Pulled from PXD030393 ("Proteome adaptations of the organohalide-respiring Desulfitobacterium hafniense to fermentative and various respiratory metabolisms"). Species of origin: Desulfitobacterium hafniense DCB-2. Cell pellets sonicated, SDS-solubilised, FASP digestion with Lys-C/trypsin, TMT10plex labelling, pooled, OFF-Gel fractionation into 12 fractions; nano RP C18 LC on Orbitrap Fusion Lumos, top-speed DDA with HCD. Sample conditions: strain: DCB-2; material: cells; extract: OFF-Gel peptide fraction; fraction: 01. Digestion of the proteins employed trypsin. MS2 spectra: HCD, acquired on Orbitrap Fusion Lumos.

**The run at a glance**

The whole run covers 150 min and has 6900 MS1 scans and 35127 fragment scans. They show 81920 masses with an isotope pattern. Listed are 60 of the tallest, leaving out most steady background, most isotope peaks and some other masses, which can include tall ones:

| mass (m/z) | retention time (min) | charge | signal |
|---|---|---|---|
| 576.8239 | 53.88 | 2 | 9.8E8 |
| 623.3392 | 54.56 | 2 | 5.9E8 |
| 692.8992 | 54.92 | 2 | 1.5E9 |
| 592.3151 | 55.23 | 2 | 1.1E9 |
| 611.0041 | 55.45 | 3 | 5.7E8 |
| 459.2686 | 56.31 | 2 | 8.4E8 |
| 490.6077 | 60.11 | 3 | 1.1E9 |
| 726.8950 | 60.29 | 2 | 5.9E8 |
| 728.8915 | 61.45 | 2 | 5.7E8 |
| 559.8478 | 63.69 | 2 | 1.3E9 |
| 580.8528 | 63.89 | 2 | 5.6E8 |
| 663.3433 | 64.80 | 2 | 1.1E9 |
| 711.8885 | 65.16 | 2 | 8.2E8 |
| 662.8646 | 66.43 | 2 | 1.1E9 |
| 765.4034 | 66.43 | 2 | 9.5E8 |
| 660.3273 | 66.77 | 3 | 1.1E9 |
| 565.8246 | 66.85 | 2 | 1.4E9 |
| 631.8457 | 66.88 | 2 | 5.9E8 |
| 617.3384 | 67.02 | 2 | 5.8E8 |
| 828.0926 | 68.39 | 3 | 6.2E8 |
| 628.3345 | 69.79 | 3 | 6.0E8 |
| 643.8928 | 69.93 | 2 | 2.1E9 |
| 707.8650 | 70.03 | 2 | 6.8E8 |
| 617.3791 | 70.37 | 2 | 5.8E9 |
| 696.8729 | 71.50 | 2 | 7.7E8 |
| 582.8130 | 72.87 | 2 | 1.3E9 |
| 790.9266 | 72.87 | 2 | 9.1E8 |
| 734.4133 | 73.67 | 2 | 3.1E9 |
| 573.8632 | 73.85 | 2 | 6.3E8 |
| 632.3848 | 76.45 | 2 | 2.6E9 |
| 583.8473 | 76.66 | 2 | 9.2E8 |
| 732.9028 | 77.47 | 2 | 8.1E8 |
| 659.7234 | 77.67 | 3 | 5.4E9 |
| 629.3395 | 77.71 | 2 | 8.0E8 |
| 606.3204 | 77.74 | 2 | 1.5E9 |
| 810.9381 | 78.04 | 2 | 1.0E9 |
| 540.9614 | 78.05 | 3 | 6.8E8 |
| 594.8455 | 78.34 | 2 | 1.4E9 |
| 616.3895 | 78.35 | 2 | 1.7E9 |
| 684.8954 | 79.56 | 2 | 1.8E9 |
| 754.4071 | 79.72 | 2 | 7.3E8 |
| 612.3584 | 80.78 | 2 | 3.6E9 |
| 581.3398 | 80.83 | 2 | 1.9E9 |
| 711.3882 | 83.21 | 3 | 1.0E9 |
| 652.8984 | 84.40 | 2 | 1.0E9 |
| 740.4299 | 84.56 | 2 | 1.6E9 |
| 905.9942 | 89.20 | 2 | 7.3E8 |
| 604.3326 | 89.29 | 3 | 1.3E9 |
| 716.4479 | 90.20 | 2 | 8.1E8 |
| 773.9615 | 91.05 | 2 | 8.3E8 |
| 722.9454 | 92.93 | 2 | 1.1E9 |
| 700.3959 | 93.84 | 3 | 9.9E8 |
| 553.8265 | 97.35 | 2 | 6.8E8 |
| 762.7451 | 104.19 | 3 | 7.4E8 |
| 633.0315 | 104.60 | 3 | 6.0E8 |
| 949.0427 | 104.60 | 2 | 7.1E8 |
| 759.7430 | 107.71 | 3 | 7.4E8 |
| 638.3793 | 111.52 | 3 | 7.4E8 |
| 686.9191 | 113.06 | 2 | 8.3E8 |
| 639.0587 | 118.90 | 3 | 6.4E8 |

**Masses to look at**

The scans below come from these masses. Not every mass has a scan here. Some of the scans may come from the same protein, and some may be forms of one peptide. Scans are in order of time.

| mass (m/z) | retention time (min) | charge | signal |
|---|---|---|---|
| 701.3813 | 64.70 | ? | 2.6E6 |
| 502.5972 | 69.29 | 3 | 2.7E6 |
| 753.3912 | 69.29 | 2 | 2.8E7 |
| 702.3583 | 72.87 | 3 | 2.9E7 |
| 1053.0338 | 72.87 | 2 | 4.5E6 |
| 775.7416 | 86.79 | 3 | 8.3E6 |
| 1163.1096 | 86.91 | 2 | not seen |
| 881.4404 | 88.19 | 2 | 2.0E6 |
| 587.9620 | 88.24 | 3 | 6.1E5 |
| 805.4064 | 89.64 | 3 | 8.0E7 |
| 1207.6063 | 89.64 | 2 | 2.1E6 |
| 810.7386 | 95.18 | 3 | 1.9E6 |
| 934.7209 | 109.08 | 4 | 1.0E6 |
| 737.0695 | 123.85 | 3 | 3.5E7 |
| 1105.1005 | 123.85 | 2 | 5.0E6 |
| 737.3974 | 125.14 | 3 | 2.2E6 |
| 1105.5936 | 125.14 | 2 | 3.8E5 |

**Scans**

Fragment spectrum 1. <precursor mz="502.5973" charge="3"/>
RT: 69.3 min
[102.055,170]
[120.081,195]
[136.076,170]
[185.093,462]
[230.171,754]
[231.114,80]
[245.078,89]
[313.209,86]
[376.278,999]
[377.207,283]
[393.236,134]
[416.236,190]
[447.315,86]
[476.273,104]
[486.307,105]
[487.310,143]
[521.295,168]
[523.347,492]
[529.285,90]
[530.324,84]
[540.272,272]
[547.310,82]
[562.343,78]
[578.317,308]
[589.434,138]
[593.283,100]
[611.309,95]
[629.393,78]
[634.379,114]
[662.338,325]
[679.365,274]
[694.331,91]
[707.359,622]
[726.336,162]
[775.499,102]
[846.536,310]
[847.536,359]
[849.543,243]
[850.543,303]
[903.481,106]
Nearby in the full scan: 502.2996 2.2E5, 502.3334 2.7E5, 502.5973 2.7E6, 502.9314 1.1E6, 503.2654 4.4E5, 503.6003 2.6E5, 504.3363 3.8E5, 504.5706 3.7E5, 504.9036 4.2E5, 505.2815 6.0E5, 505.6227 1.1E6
Assignment: [+229.1629]-M[+15.9949]YADEQFK[+229.1629] 99%
Protein: 4Fe-4S ferredoxin-type domain-containing protein (Dhaf_3083, B8G045)
Matched peaks:
[102.055,170] (Imm-E)
[120.081,195] (Imm-F)
[136.076,170] (Imm-Y)
[185.093,462] (unassigned)
[230.171,754] (intact tag)
[231.114,80] (unassigned)
[245.078,89] (unassigned)
[313.209,86] (unassigned)
[376.278,999] (y1)
[377.207,283] (b1)
[393.236,134] (unassigned)
[416.236,190] (unassigned)
[447.315,86] (unassigned)
[476.273,104] (b2-CH4SO)
[486.307,105] (unassigned)
[487.310,143] (unassigned)
[521.295,168] (unassigned)
[523.347,492] (y2)
[529.285,90] (unassigned)
[530.324,84] (unassigned)
[540.272,272] (b2)
[547.310,82] (b3-CH4SO)
[562.343,78] (unassigned)
[578.317,308] (unassigned)
[589.434,138] (unassigned)
[593.283,100] (unassigned)
[611.309,95] (b3)
[629.393,78] (unassigned)
[634.379,114] (y3-NH3)
[662.338,325] (b4-CH4SO)
[679.365,274] (unassigned)
[694.331,91] (unassigned)
[707.359,622] (unassigned)
[726.336,162] (b4)
[775.499,102] (unassigned)
[846.536,310] (unassigned)
[847.536,359] (unassigned)
[849.543,243] (unassigned)
[850.543,303] (unassigned)
[903.481,106] (unassigned)

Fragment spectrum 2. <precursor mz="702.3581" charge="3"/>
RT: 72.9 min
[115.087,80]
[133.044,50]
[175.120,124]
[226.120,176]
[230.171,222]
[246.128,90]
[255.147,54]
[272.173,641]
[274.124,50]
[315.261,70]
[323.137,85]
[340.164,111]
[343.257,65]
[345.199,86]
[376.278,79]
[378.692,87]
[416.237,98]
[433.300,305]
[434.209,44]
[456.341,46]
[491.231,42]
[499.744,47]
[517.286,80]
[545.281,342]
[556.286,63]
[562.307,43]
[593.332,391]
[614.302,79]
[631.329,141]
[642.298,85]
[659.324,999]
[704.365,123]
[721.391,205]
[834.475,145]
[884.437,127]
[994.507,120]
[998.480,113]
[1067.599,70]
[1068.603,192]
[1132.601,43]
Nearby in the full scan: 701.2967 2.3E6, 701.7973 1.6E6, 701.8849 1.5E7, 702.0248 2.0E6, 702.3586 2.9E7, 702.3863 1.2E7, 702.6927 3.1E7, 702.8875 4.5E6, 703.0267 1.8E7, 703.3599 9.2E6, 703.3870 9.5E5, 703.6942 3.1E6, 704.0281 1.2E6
Assignment: [+229.1629]-DAENPQNLC[+57.0215]LQC[+57.0215]GK[+229.1629] 99%
Protein: 4Fe-4S ferredoxin-type domain-containing protein (Dhaf_3083, B8G045)
Matched peaks:
[115.087,80] (unassigned)
[133.044,50] (Imm-C(cam))
[175.120,124] (unassigned)
[226.120,176] (internal PQ)
[230.171,222] (intact tag)
[246.128,90] (internal LC[+57.0215]-CO)
[255.147,54] (unassigned)
[272.173,641] (unassigned)
[274.124,50] (internal LC[+57.0215])
[315.261,70] (unassigned)
[323.137,85] (unassigned)
[340.164,111] (internal NPQ)
[343.257,65] (unassigned)
[345.199,86] (b1)
[376.278,79] (y1)
[378.692,87] (unassigned)
[416.237,98] (b2)
[433.300,305] (y2)
[434.209,44] (unassigned)
[456.341,46] (unassigned)
[491.231,42] (unassigned)
[499.744,47] (unassigned)
[517.286,80] (a3)
[545.281,342] (b3)
[556.286,63] (unassigned)
[562.307,43] (unassigned)
[593.332,391] (y3)
[614.302,79] (unassigned)
[631.329,141] (a4)
[642.298,85] (b4-NH3)
[659.324,999] (b4)
[704.365,123] (y4-NH3)
[721.391,205] (y4)
[834.475,145] (y5)
[884.437,127] (b6)
[994.507,120] (y6)
[998.480,113] (b7)
[1067.599,70] (unassigned)
[1068.603,192] (unassigned)
[1132.601,43] (unassigned)

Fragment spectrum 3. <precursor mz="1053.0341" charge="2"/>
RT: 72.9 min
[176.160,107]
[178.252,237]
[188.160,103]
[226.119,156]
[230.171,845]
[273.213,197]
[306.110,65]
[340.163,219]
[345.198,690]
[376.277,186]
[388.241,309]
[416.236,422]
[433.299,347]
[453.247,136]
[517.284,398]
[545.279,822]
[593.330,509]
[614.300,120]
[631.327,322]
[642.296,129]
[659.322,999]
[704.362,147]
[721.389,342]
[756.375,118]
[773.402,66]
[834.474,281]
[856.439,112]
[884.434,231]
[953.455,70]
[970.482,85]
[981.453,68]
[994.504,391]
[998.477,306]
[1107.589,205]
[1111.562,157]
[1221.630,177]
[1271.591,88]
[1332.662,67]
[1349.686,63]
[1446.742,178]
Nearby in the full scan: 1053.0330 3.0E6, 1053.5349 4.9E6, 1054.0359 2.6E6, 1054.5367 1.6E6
The same neutral mass as scan 2, at another charge and at about the same time. Recurring here: scan 2's b6, b7, y1, y2, y3, y4, y5 and y6.
Assignment: [+229.1629]-DAENPQNLC[+57.0215]LQC[+57.0215]GK[+229.1629] 99%
Protein: 4Fe-4S ferredoxin-type domain-containing protein (Dhaf_3083, B8G045)
Matched peaks:
[176.160,107] (unassigned)
[178.252,237] (unassigned)
[188.160,103] (unassigned)
[226.119,156] (internal PQ)
[230.171,845] (intact tag)
[273.213,197] (unassigned)
[306.110,65] (unassigned)
[340.163,219] (internal NPQ)
[345.198,690] (b1)
[376.277,186] (y1)
[388.241,309] (a2)
[416.236,422] (b2)
[433.299,347] (y2)
[453.247,136] (internal PQNL)
[517.284,398] (a3)
[545.279,822] (b3)
[593.330,509] (y3)
[614.300,120] (unassigned)
[631.327,322] (a4)
[642.296,129] (b4-NH3)
[659.322,999] (b4)
[704.362,147] (y4-NH3)
[721.389,342] (y4)
[756.375,118] (b5)
[773.402,66] (unassigned)
[834.474,281] (y5)
[856.439,112] (a6)
[884.434,231] (b6)
[953.455,70] (unassigned)
[970.482,85] (a7)
[981.453,68] (b7-NH3)
[994.504,391] (y6)
[998.477,306] (b7)
[1107.589,205] (y7)
[1111.562,157] (b8)
[1221.630,177] (y8)
[1271.591,88] (b9)
[1332.662,67] (y9-NH3)
[1349.686,63] (y9)
[1446.742,178] (y10)

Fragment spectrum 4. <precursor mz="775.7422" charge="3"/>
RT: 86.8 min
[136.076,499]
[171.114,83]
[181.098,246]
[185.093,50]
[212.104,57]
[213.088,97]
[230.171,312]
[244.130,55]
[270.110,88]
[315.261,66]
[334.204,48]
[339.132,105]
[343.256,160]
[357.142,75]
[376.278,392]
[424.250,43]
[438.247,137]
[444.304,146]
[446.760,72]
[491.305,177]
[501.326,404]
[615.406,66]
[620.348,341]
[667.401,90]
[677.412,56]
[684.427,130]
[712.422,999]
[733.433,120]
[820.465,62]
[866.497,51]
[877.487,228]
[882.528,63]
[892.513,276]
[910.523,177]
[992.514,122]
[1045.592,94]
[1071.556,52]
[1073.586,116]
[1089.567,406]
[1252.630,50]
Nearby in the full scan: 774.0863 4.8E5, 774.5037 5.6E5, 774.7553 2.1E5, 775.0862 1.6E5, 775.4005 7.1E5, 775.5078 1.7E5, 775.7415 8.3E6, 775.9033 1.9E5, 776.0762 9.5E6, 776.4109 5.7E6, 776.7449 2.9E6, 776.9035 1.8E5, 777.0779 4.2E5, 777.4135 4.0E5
Assignment: [+229.1629]-ITGPNPTYYPDGSIEDK[+229.1629] 99%
Protein: 4Fe-4S ferredoxin-type domain-containing protein (Dhaf_3083, B8G045)
Matched peaks:
[136.076,499] (Imm-Y)
[171.114,83] (unassigned)
[181.098,246] (unassigned)
[185.093,50] (internal PD-CO)
[212.104,57] (internal PN)
[213.088,97] (internal PD)
[230.171,312] (intact tag)
[244.130,55] (unassigned)
[270.110,88] (internal PDG)
[315.261,66] (a1)
[334.204,48] (unassigned)
[339.132,105] (unassigned)
[343.256,160] (b1)
[357.142,75] (internal PDGS)
[376.278,392] (y1)
[424.250,43] (unassigned)
[438.247,137] (unassigned)
[444.304,146] (b2)
[446.760,72] (unassigned)
[491.305,177] (y2)
[501.326,404] (b3)
[615.406,66] (unassigned)
[620.348,341] (y3)
[667.401,90] (unassigned)
[677.412,56] (unassigned)
[684.427,130] (a5)
[712.422,999] (b5)
[733.433,120] (y4)
[820.465,62] (y5)
[866.497,51] (unassigned)
[877.487,228] (y6)
[882.528,63] (a7)
[892.513,276] (b7-H2O)
[910.523,177] (b7)
[992.514,122] (y7)
[1045.592,94] (a8)
[1071.556,52] (y8-H2O)
[1073.586,116] (b8)
[1089.567,406] (y8)
[1252.630,50] (y9)

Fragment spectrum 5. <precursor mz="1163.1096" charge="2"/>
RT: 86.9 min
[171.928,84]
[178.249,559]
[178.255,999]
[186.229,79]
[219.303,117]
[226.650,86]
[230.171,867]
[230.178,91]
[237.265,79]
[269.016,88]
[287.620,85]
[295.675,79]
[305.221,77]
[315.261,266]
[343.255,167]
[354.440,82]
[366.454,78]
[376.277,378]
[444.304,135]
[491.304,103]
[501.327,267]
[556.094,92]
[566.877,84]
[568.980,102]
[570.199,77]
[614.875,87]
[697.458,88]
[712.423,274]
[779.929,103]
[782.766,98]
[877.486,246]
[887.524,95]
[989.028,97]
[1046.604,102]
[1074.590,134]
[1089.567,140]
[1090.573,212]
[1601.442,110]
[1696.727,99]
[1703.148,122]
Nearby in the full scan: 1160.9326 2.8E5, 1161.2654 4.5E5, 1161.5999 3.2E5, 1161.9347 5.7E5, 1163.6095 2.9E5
Same neutral mass as scan 4, at another charge and at about the same time. Recurring here: that scan's b1, b2, b3, b5, y1, y2, y6 and y8.
Assignment: [+229.1629]-ITGPNPTYYPDGSIEDK[+229.1629] 99%
Protein: 4Fe-4S ferredoxin-type domain-containing protein (Dhaf_3083, B8G045)
Matched peaks:
[171.928,84] (unassigned)
[178.249,559] (unassigned)
[178.255,999] (unassigned)
[186.229,79] (unassigned)
[219.303,117] (unassigned)
[226.650,86] (unassigned)
[230.171,867] (intact tag)
[230.178,91] (unassigned)
[237.265,79] (unassigned)
[269.016,88] (unassigned)
[287.620,85] (unassigned)
[295.675,79] (unassigned)
[305.221,77] (unassigned)
[315.261,266] (a1)
[343.255,167] (b1)
[354.440,82] (unassigned)
[366.454,78] (unassigned)
[376.277,378] (y1)
[444.304,135] (b2)
[491.304,103] (y2)
[501.327,267] (b3)
[556.094,92] (unassigned)
[566.877,84] (unassigned)
[568.980,102] (unassigned)
[570.199,77] (unassigned)
[614.875,87] (unassigned)
[697.458,88] (unassigned)
[712.423,274] (b5)
[779.929,103] (unassigned)
[782.766,98] (unassigned)
[877.486,246] (y6)
[887.524,95] (unassigned)
[989.028,97] (unassigned)
[1046.604,102] (unassigned)
[1074.590,134] (unassigned)
[1089.567,140] (y8)
[1090.573,212] (unassigned)
[1601.442,110] (unassigned)
[1696.727,99] (unassigned)
[1703.148,122] (unassigned)

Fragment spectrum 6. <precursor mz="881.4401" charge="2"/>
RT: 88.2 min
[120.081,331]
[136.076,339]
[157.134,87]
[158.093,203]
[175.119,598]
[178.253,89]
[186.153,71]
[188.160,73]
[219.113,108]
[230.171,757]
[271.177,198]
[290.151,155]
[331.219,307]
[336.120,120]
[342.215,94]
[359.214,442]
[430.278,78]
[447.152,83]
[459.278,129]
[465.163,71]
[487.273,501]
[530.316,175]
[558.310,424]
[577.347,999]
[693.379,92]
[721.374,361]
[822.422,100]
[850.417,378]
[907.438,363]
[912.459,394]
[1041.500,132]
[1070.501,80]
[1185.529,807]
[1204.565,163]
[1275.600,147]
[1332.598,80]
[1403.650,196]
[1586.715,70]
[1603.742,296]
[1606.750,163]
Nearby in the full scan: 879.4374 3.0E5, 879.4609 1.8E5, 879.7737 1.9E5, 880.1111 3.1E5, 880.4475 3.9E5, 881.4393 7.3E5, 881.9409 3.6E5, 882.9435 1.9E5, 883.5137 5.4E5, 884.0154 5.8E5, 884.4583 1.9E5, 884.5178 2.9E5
Assignment: [+229.1629]-EQAYQ[+0.9840]GYDFAALR 99%
Protein: 4Fe-4S ferredoxin-type domain-containing protein (Dhaf_3083, B8G045)
Matched peaks:
[120.081,331] (Imm-F)
[136.076,339] (Imm-Y)
[157.134,87] (unassigned)
[158.093,203] (y1-NH3)
[175.119,598] (y1)
[178.253,89] (unassigned)
[186.153,71] (unassigned)
[188.160,73] (unassigned)
[219.113,108] (internal FA)
[230.171,757] (intact tag)
[271.177,198] (y2-NH3)
[290.151,155] (internal FAA)
[331.219,307] (a1)
[336.120,120] (internal GYD)
[342.215,94] (y3-NH3)
[359.214,442] (b1)
[430.278,78] (y4)
[447.152,83] (unassigned)
[459.278,129] (a2)
[465.163,71] (internal Q[+0.9840]GYD)
[487.273,501] (b2)
[530.316,175] (a3)
[558.310,424] (b3)
[577.347,999] (y5)
[693.379,92] (a4)
[721.374,361] (b4)
[822.422,100] (a5)
[850.417,378] (b5)
[907.438,363] (b6)
[912.459,394] (y8)
[1041.500,132] (y9)
[1070.501,80] (b7)
[1185.529,807] (b8)
[1204.565,163] (y10)
[1275.600,147] (y11)
[1332.598,80] (b9)
[1403.650,196] (unassigned)
[1586.715,70] (unassigned)
[1603.742,296] (unassigned)
[1606.750,163] (unassigned)

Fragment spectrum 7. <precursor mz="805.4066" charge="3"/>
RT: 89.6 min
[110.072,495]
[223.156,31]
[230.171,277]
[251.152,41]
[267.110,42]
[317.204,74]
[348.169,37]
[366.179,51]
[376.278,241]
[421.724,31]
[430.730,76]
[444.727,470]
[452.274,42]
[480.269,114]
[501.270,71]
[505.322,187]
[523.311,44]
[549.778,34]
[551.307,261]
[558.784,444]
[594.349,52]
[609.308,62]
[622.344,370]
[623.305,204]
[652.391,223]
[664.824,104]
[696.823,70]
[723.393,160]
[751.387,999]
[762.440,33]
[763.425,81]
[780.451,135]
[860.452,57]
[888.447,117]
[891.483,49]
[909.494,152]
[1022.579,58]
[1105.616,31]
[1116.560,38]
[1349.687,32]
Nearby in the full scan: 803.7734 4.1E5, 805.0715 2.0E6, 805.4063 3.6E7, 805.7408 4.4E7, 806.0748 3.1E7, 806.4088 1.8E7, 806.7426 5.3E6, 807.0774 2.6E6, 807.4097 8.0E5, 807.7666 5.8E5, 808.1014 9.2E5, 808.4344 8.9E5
Assignment: [+229.1629]-SYAAEHLDEM[+15.9949]IEQFEK[+229.1629] 99%
Protein: 4Fe-4S ferredoxin-type domain-containing protein (Dhaf_3083, B8G045)
Matched peaks:
[110.072,495] (Imm-H)
[223.156,31] (internal HL-CO)
[230.171,277] (intact tag)
[251.152,41] (internal HL)
[267.110,42] (internal EH)
[317.204,74] (b1)
[348.169,37] (unassigned)
[366.179,51] (internal HLD)
[376.278,241] (y1)
[421.724,31] (unassigned)
[430.730,76] (unassigned)
[444.727,470] (b6^2+)
[452.274,42] (a2)
[480.269,114] (b2)
[501.270,71] (b7^2+)
[505.322,187] (y2)
[523.311,44] (a3)
[549.778,34] (b8-H2O^2+)
[551.307,261] (b3)
[558.784,444] (b8^2+)
[594.349,52] (a4)
[609.308,62] (unassigned)
[622.344,370] (b4)
[623.305,204] (b9^2+)
[652.391,223] (y3)
[664.824,104] (unassigned)
[696.823,70] (b10^2+)
[723.393,160] (a5)
[751.387,999] (b5)
[762.440,33] (y4-H2O)
[763.425,81] (y4-NH3)
[780.451,135] (y4)
[860.452,57] (a6)
[888.447,117] (b6)
[891.483,49] (y5-H2O)
[909.494,152] (y5)
[1022.579,58] (y6)
[1105.616,31] (y7-CH4SO)
[1116.560,38] (b8)
[1349.687,32] (y9-CH4SO)

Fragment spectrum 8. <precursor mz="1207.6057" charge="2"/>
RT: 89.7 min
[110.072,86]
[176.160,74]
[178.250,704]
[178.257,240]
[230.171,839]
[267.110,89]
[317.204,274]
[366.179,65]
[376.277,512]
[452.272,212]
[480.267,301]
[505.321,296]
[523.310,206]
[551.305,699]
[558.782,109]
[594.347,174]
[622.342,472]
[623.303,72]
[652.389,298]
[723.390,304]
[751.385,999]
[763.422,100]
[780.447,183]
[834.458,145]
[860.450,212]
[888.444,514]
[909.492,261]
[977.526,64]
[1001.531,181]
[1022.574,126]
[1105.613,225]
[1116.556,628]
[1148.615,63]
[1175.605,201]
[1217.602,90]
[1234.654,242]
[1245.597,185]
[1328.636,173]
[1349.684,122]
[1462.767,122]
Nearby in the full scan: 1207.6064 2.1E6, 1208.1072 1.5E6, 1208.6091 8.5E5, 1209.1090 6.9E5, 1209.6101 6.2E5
The same neutral mass as scan 7, at another charge and at about the same time. The peaks in common include scan 7's b8^2+, b9^2+, y1, y2, y3, y4, y5 and y6.
Assignment: [+229.1629]-SYAAEHLDEM[+15.9949]IEQFEK[+229.1629] 99%
Protein: 4Fe-4S ferredoxin-type domain-containing protein (Dhaf_3083, B8G045)
Matched peaks:
[110.072,86] (Imm-H)
[176.160,74] (unassigned)
[178.250,704] (unassigned)
[178.257,240] (unassigned)
[230.171,839] (intact tag)
[267.110,89] (internal EH)
[317.204,274] (b1)
[366.179,65] (internal HLD)
[376.277,512] (y1)
[452.272,212] (a2)
[480.267,301] (b2)
[505.321,296] (y2)
[523.310,206] (a3)
[551.305,699] (b3)
[558.782,109] (b8^2+)
[594.347,174] (a4)
[622.342,472] (b4)
[623.303,72] (b9^2+)
[652.389,298] (y3)
[723.390,304] (a5)
[751.385,999] (b5)
[763.422,100] (y4-NH3)
[780.447,183] (y4)
[834.458,145] (unassigned)
[860.450,212] (a6)
[888.444,514] (b6)
[909.492,261] (y5)
[977.526,64] (unassigned)
[1001.531,181] (b7)
[1022.574,126] (y6)
[1105.613,225] (y7-CH4SO)
[1116.556,628] (b8)
[1148.615,63] (unassigned)
[1175.605,201] (precursor-CH4SO^2+)
[1217.602,90] (a9)
[1234.654,242] (y8-CH4SO)
[1245.597,185] (b9)
[1328.636,173] (b10-CH4SO)
[1349.684,122] (y9-CH4SO)
[1462.767,122] (y10-CH4SO)

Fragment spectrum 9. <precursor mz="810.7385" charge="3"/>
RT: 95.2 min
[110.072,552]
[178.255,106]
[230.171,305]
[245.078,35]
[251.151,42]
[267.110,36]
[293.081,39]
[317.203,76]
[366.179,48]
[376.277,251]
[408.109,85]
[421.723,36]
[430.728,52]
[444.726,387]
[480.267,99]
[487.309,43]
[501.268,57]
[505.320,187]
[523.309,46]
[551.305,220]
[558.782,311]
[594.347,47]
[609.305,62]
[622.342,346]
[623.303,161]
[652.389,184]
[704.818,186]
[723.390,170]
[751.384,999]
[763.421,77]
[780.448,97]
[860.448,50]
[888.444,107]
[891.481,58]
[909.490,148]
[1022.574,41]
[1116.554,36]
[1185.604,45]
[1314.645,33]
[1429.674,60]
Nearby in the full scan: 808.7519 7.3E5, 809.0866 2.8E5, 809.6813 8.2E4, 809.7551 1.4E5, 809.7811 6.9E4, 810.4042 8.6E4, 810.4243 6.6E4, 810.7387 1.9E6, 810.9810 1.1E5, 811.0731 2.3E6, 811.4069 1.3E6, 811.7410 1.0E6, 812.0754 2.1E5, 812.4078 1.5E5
Compared with scan 7, this peptide measures about 16.00 Da heavier. Recurring here: that scan's b8^2+, b9^2+, y1, y2, y3, y4, y5 and y6. Shifted by that mass, divided by the ion's charge: that scan's b10^2+ to 704.818.
Assignment: [+229.1629]-SYAAEHLDEM[+31.9898]IEQFEK[+229.1629] 90%
Protein: 4Fe-4S ferredoxin-type domain-containing protein (Dhaf_3083, B8G045)
Matched peaks:
[110.072,552] (Imm-H)
[178.255,106] (unassigned)
[230.171,305] (intact tag)
[245.078,35] (internal DE)
[251.151,42] (internal HL)
[267.110,36] (internal EH)
[293.081,39] (internal EM[+31.9898])
[317.203,76] (b1)
[366.179,48] (internal HLD)
[376.277,251] (y1)
[408.109,85] (internal DEM[+31.9898])
[421.723,36] (unassigned)
[430.728,52] (unassigned)
[444.726,387] (b6^2+)
[480.267,99] (b2)
[487.309,43] (y2-H2O)
[501.268,57] (b7^2+)
[505.320,187] (y2)
[523.309,46] (a3)
[551.305,220] (b3)
[558.782,311] (b8^2+)
[594.347,47] (a4)
[609.305,62] (unassigned)
[622.342,346] (b4)
[623.303,161] (b9^2+)
[652.389,184] (y3)
[704.818,186] (b10^2+)
[723.390,170] (a5)
[751.384,999] (b5)
[763.421,77] (y4-NH3)
[780.448,97] (y4)
[860.448,50] (a6)
[888.444,107] (b6)
[891.481,58] (y5-H2O)
[909.490,148] (y5)
[1022.574,41] (y6)
[1116.554,36] (b8)
[1185.604,45] (y7)
[1314.645,33] (y8)
[1429.674,60] (y9)

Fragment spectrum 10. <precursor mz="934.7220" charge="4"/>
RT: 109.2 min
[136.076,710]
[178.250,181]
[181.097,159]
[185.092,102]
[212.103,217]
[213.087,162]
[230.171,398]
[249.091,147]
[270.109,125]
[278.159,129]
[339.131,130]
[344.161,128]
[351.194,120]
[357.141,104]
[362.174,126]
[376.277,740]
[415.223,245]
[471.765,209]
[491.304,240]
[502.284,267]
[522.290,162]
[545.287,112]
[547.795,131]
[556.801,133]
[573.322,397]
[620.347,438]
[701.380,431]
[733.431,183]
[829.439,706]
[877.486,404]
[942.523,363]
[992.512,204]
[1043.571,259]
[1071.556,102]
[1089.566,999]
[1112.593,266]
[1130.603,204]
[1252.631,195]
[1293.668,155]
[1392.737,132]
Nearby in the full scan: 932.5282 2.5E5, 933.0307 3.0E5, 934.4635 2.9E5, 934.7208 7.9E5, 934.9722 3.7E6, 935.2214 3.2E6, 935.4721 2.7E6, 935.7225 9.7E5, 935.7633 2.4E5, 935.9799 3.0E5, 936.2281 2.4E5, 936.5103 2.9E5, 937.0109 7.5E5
Relative to scan 4, the neutral mass is about 1410.65 Da heavier. The peaks in common include scan 4's y1, y2, y3, y4, y6, y7, y8 and y9.
Assignment: [+229.1629]-NGTAQQLTSYVTM[+15.9949]ITGPNPTYYPDGSIEDK[+229.1629] 99%
Protein: 4Fe-4S ferredoxin-type domain-containing protein (Dhaf_3083, B8G045)
Matched peaks:
[136.076,710] (Imm-Y)
[178.250,181] (unassigned)
[181.097,159] (unassigned)
[185.092,102] (internal PD-CO)
[212.103,217] (internal PN)
[213.087,162] (internal PD)
[230.171,398] (intact tag)
[249.091,147] (internal TM[+15.9949])
[270.109,125] (internal PDG)
[278.159,129] (unassigned)
[339.131,130] (unassigned)
[344.161,128] (unassigned)
[351.194,120] (unassigned)
[357.141,104] (internal PDGS)
[362.174,126] (internal TM[+15.9949]I)
[376.277,740] (y1)
[415.223,245] (unassigned)
[471.765,209] (unassigned)
[491.304,240] (y2)
[502.284,267] (b3)
[522.290,162] (unassigned)
[545.287,112] (y8^2+)
[547.795,131] (unassigned)
[556.801,133] (unassigned)
[573.322,397] (b4)
[620.347,438] (y3)
[701.380,431] (b5)
[733.431,183] (y4)
[829.439,706] (b6)
[877.486,404] (y6)
[942.523,363] (b7)
[992.512,204] (y7)
[1043.571,259] (b8)
[1071.556,102] (y8-H2O)
[1089.566,999] (y8)
[1112.593,266] (b9-H2O)
[1130.603,204] (b9)
[1252.631,195] (y9)
[1293.668,155] (b10)
[1392.737,132] (b11)

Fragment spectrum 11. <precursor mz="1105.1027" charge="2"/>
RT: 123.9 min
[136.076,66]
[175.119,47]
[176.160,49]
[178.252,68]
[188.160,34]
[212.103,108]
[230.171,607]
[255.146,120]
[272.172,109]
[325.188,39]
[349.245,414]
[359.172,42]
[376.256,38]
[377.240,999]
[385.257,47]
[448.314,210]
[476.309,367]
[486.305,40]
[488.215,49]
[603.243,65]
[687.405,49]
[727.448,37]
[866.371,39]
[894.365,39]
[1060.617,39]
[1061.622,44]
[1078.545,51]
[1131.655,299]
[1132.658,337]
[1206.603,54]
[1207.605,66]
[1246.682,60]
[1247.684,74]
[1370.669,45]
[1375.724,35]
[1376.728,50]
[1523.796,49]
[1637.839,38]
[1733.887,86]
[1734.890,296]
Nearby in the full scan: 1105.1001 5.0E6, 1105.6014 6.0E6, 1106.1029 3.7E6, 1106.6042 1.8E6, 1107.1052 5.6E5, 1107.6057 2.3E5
Assignment: [+229.1629]-FVPNFEDAGYILQTLPR 99%
Protein: 4Fe-4S ferredoxin-type domain-containing protein (Dhaf_3083, B8G045)
Matched peaks:
[136.076,66] (Imm-Y)
[175.119,47] (y1)
[176.160,49] (unassigned)
[178.252,68] (unassigned)
[188.160,34] (unassigned)
[212.103,108] (internal PN)
[230.171,607] (intact tag)
[255.146,120] (y2-NH3)
[272.172,109] (y2)
[325.188,39] (unassigned)
[349.245,414] (a1)
[359.172,42] (internal PNF)
[376.256,38] (unassigned)
[377.240,999] (b1)
[385.257,47] (y3)
[448.314,210] (a2)
[476.309,367] (b2)
[486.305,40] (y4)
[488.215,49] (internal PNFE)
[603.243,65] (internal PNFED)
[687.405,49] (b4)
[727.448,37] (y6)
[866.371,39] (unassigned)
[894.365,39] (unassigned)
[1060.617,39] (y9)
[1061.622,44] (y9 13C)
[1078.545,51] (b7)
[1131.655,299] (y10)
[1132.658,337] (y10 13C)
[1206.603,54] (b9)
[1207.605,66] (b9 13C)
[1246.682,60] (y11)
[1247.684,74] (y11 13C)
[1370.669,45] (unassigned)
[1375.724,35] (y12)
[1376.728,50] (y12 13C)
[1523.796,49] (unassigned)
[1637.839,38] (unassigned)
[1733.887,86] (y15)
[1734.890,296] (unassigned)

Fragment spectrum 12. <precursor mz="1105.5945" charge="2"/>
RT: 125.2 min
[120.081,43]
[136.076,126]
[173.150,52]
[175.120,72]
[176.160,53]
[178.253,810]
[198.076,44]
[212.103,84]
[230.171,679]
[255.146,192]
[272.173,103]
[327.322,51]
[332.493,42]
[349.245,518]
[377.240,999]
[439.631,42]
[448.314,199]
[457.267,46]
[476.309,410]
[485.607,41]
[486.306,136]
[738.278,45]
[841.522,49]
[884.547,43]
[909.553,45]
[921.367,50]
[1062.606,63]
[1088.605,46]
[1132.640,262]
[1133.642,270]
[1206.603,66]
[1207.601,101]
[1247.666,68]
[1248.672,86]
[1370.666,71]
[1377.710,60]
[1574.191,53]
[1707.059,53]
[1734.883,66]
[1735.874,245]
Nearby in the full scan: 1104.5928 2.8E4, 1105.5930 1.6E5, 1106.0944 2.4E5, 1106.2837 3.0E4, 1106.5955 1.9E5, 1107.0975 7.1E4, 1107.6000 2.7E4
Relative to scan 11, the neutral mass is about 0.98 Da heavier. Recurring here: scan 11's b1, b2, b9, y1, y2 and y4. Shifted by that mass: that scan's y10 to 1132.640, y11 to 1247.666, y15 to 1734.883.
Assignment: [+229.1629]-FVPNFEDAGYILQ[+0.9840]TLPR 95%
Protein: 4Fe-4S ferredoxin-type domain-containing protein (Dhaf_3083, B8G045)
Matched peaks:
[120.081,43] (Imm-F)
[136.076,126] (Imm-Y)
[173.150,52] (unassigned)
[175.120,72] (y1)
[176.160,53] (unassigned)
[178.253,810] (unassigned)
[198.076,44] (unassigned)
[212.103,84] (internal PN)
[230.171,679] (intact tag)
[255.146,192] (y2-NH3)
[272.173,103] (y2)
[327.322,51] (unassigned)
[332.493,42] (unassigned)
[349.245,518] (a1)
[377.240,999] (b1)
[439.631,42] (unassigned)
[448.314,199] (a2)
[457.267,46] (internal ILQ[+0.9840]T)
[476.309,410] (b2)
[485.607,41] (unassigned)
[486.306,136] (y4)
[738.278,45] (unassigned)
[841.522,49] (y7)
[884.547,43] (unassigned)
[909.553,45] (unassigned)
[921.367,50] (unassigned)
[1062.606,63] (unassigned)
[1088.605,46] (unassigned)
[1132.640,262] (y10)
[1133.642,270] (y10 13C)
[1206.603,66] (b9)
[1207.601,101] (unassigned)
[1247.666,68] (y11)
[1248.672,86] (y11 13C)
[1370.666,71] (unassigned)
[1377.710,60] (unassigned)
[1574.191,53] (unassigned)
[1707.059,53] (unassigned)
[1734.883,66] (y15)
[1735.874,245] (unassigned)

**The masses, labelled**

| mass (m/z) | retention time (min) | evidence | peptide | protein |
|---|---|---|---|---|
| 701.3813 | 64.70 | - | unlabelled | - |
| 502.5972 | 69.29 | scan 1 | [+229.1629]-M[+15.9949]YADEQFK[+229.1629] | 4Fe-4S ferredoxin-type domain-containing protein (B8G045) |
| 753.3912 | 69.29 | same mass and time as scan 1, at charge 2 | [+229.1629]-M[+15.9949]YADEQFK[+229.1629] | 4Fe-4S ferredoxin-type domain-containing protein (B8G045) |
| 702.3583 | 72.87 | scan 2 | [+229.1629]-DAENPQNLC[+57.0215]LQC[+57.0215]GK[+229.1629] | 4Fe-4S ferredoxin-type domain-containing protein (B8G045) |
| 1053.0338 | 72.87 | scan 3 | [+229.1629]-DAENPQNLC[+57.0215]LQC[+57.0215]GK[+229.1629] | 4Fe-4S ferredoxin-type domain-containing protein (B8G045) |
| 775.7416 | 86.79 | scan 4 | [+229.1629]-ITGPNPTYYPDGSIEDK[+229.1629] | 4Fe-4S ferredoxin-type domain-containing protein (B8G045) |
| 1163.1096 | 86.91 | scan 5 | [+229.1629]-ITGPNPTYYPDGSIEDK[+229.1629] | 4Fe-4S ferredoxin-type domain-containing protein (B8G045) |
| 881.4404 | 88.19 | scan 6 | [+229.1629]-EQAYQ[+0.9840]GYDFAALR | 4Fe-4S ferredoxin-type domain-containing protein (B8G045) |
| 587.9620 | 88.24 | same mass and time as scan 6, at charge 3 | [+229.1629]-EQAYQ[+0.9840]GYDFAALR | 4Fe-4S ferredoxin-type domain-containing protein (B8G045) |
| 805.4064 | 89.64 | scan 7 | [+229.1629]-SYAAEHLDEM[+15.9949]IEQFEK[+229.1629] | 4Fe-4S ferredoxin-type domain-containing protein (B8G045) |
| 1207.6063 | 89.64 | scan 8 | [+229.1629]-SYAAEHLDEM[+15.9949]IEQFEK[+229.1629] | 4Fe-4S ferredoxin-type domain-containing protein (B8G045) |
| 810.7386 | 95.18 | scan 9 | [+229.1629]-SYAAEHLDEM[+31.9898]IEQFEK[+229.1629] | 4Fe-4S ferredoxin-type domain-containing protein (B8G045) |
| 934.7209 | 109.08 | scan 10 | [+229.1629]-NGTAQQLTSYVTM[+15.9949]ITGPNPTYYPDGSIEDK[+229.1629] | 4Fe-4S ferredoxin-type domain-containing protein (B8G045) |
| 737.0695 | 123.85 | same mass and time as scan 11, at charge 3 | [+229.1629]-FVPNFEDAGYILQTLPR | 4Fe-4S ferredoxin-type domain-containing protein (B8G045) |
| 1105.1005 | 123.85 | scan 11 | [+229.1629]-FVPNFEDAGYILQTLPR | 4Fe-4S ferredoxin-type domain-containing protein (B8G045) |
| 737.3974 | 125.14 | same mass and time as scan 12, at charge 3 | [+229.1629]-FVPNFEDAGYILQ[+0.9840]TLPR | 4Fe-4S ferredoxin-type domain-containing protein (B8G045) |
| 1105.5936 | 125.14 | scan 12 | [+229.1629]-FVPNFEDAGYILQ[+0.9840]TLPR | 4Fe-4S ferredoxin-type domain-containing protein (B8G045) |

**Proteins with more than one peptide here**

- Scans 1, 2, 3, 4, 5, 6, 7, 8, 9, 10, 11 and 12: 7 peptides of 4Fe-4S ferredoxin-type domain-containing protein (Dhaf_3083, B8G045). These scans cover residues 35-47, 55-70, 239-285, 299-306 and 353-366 of its 717 residues.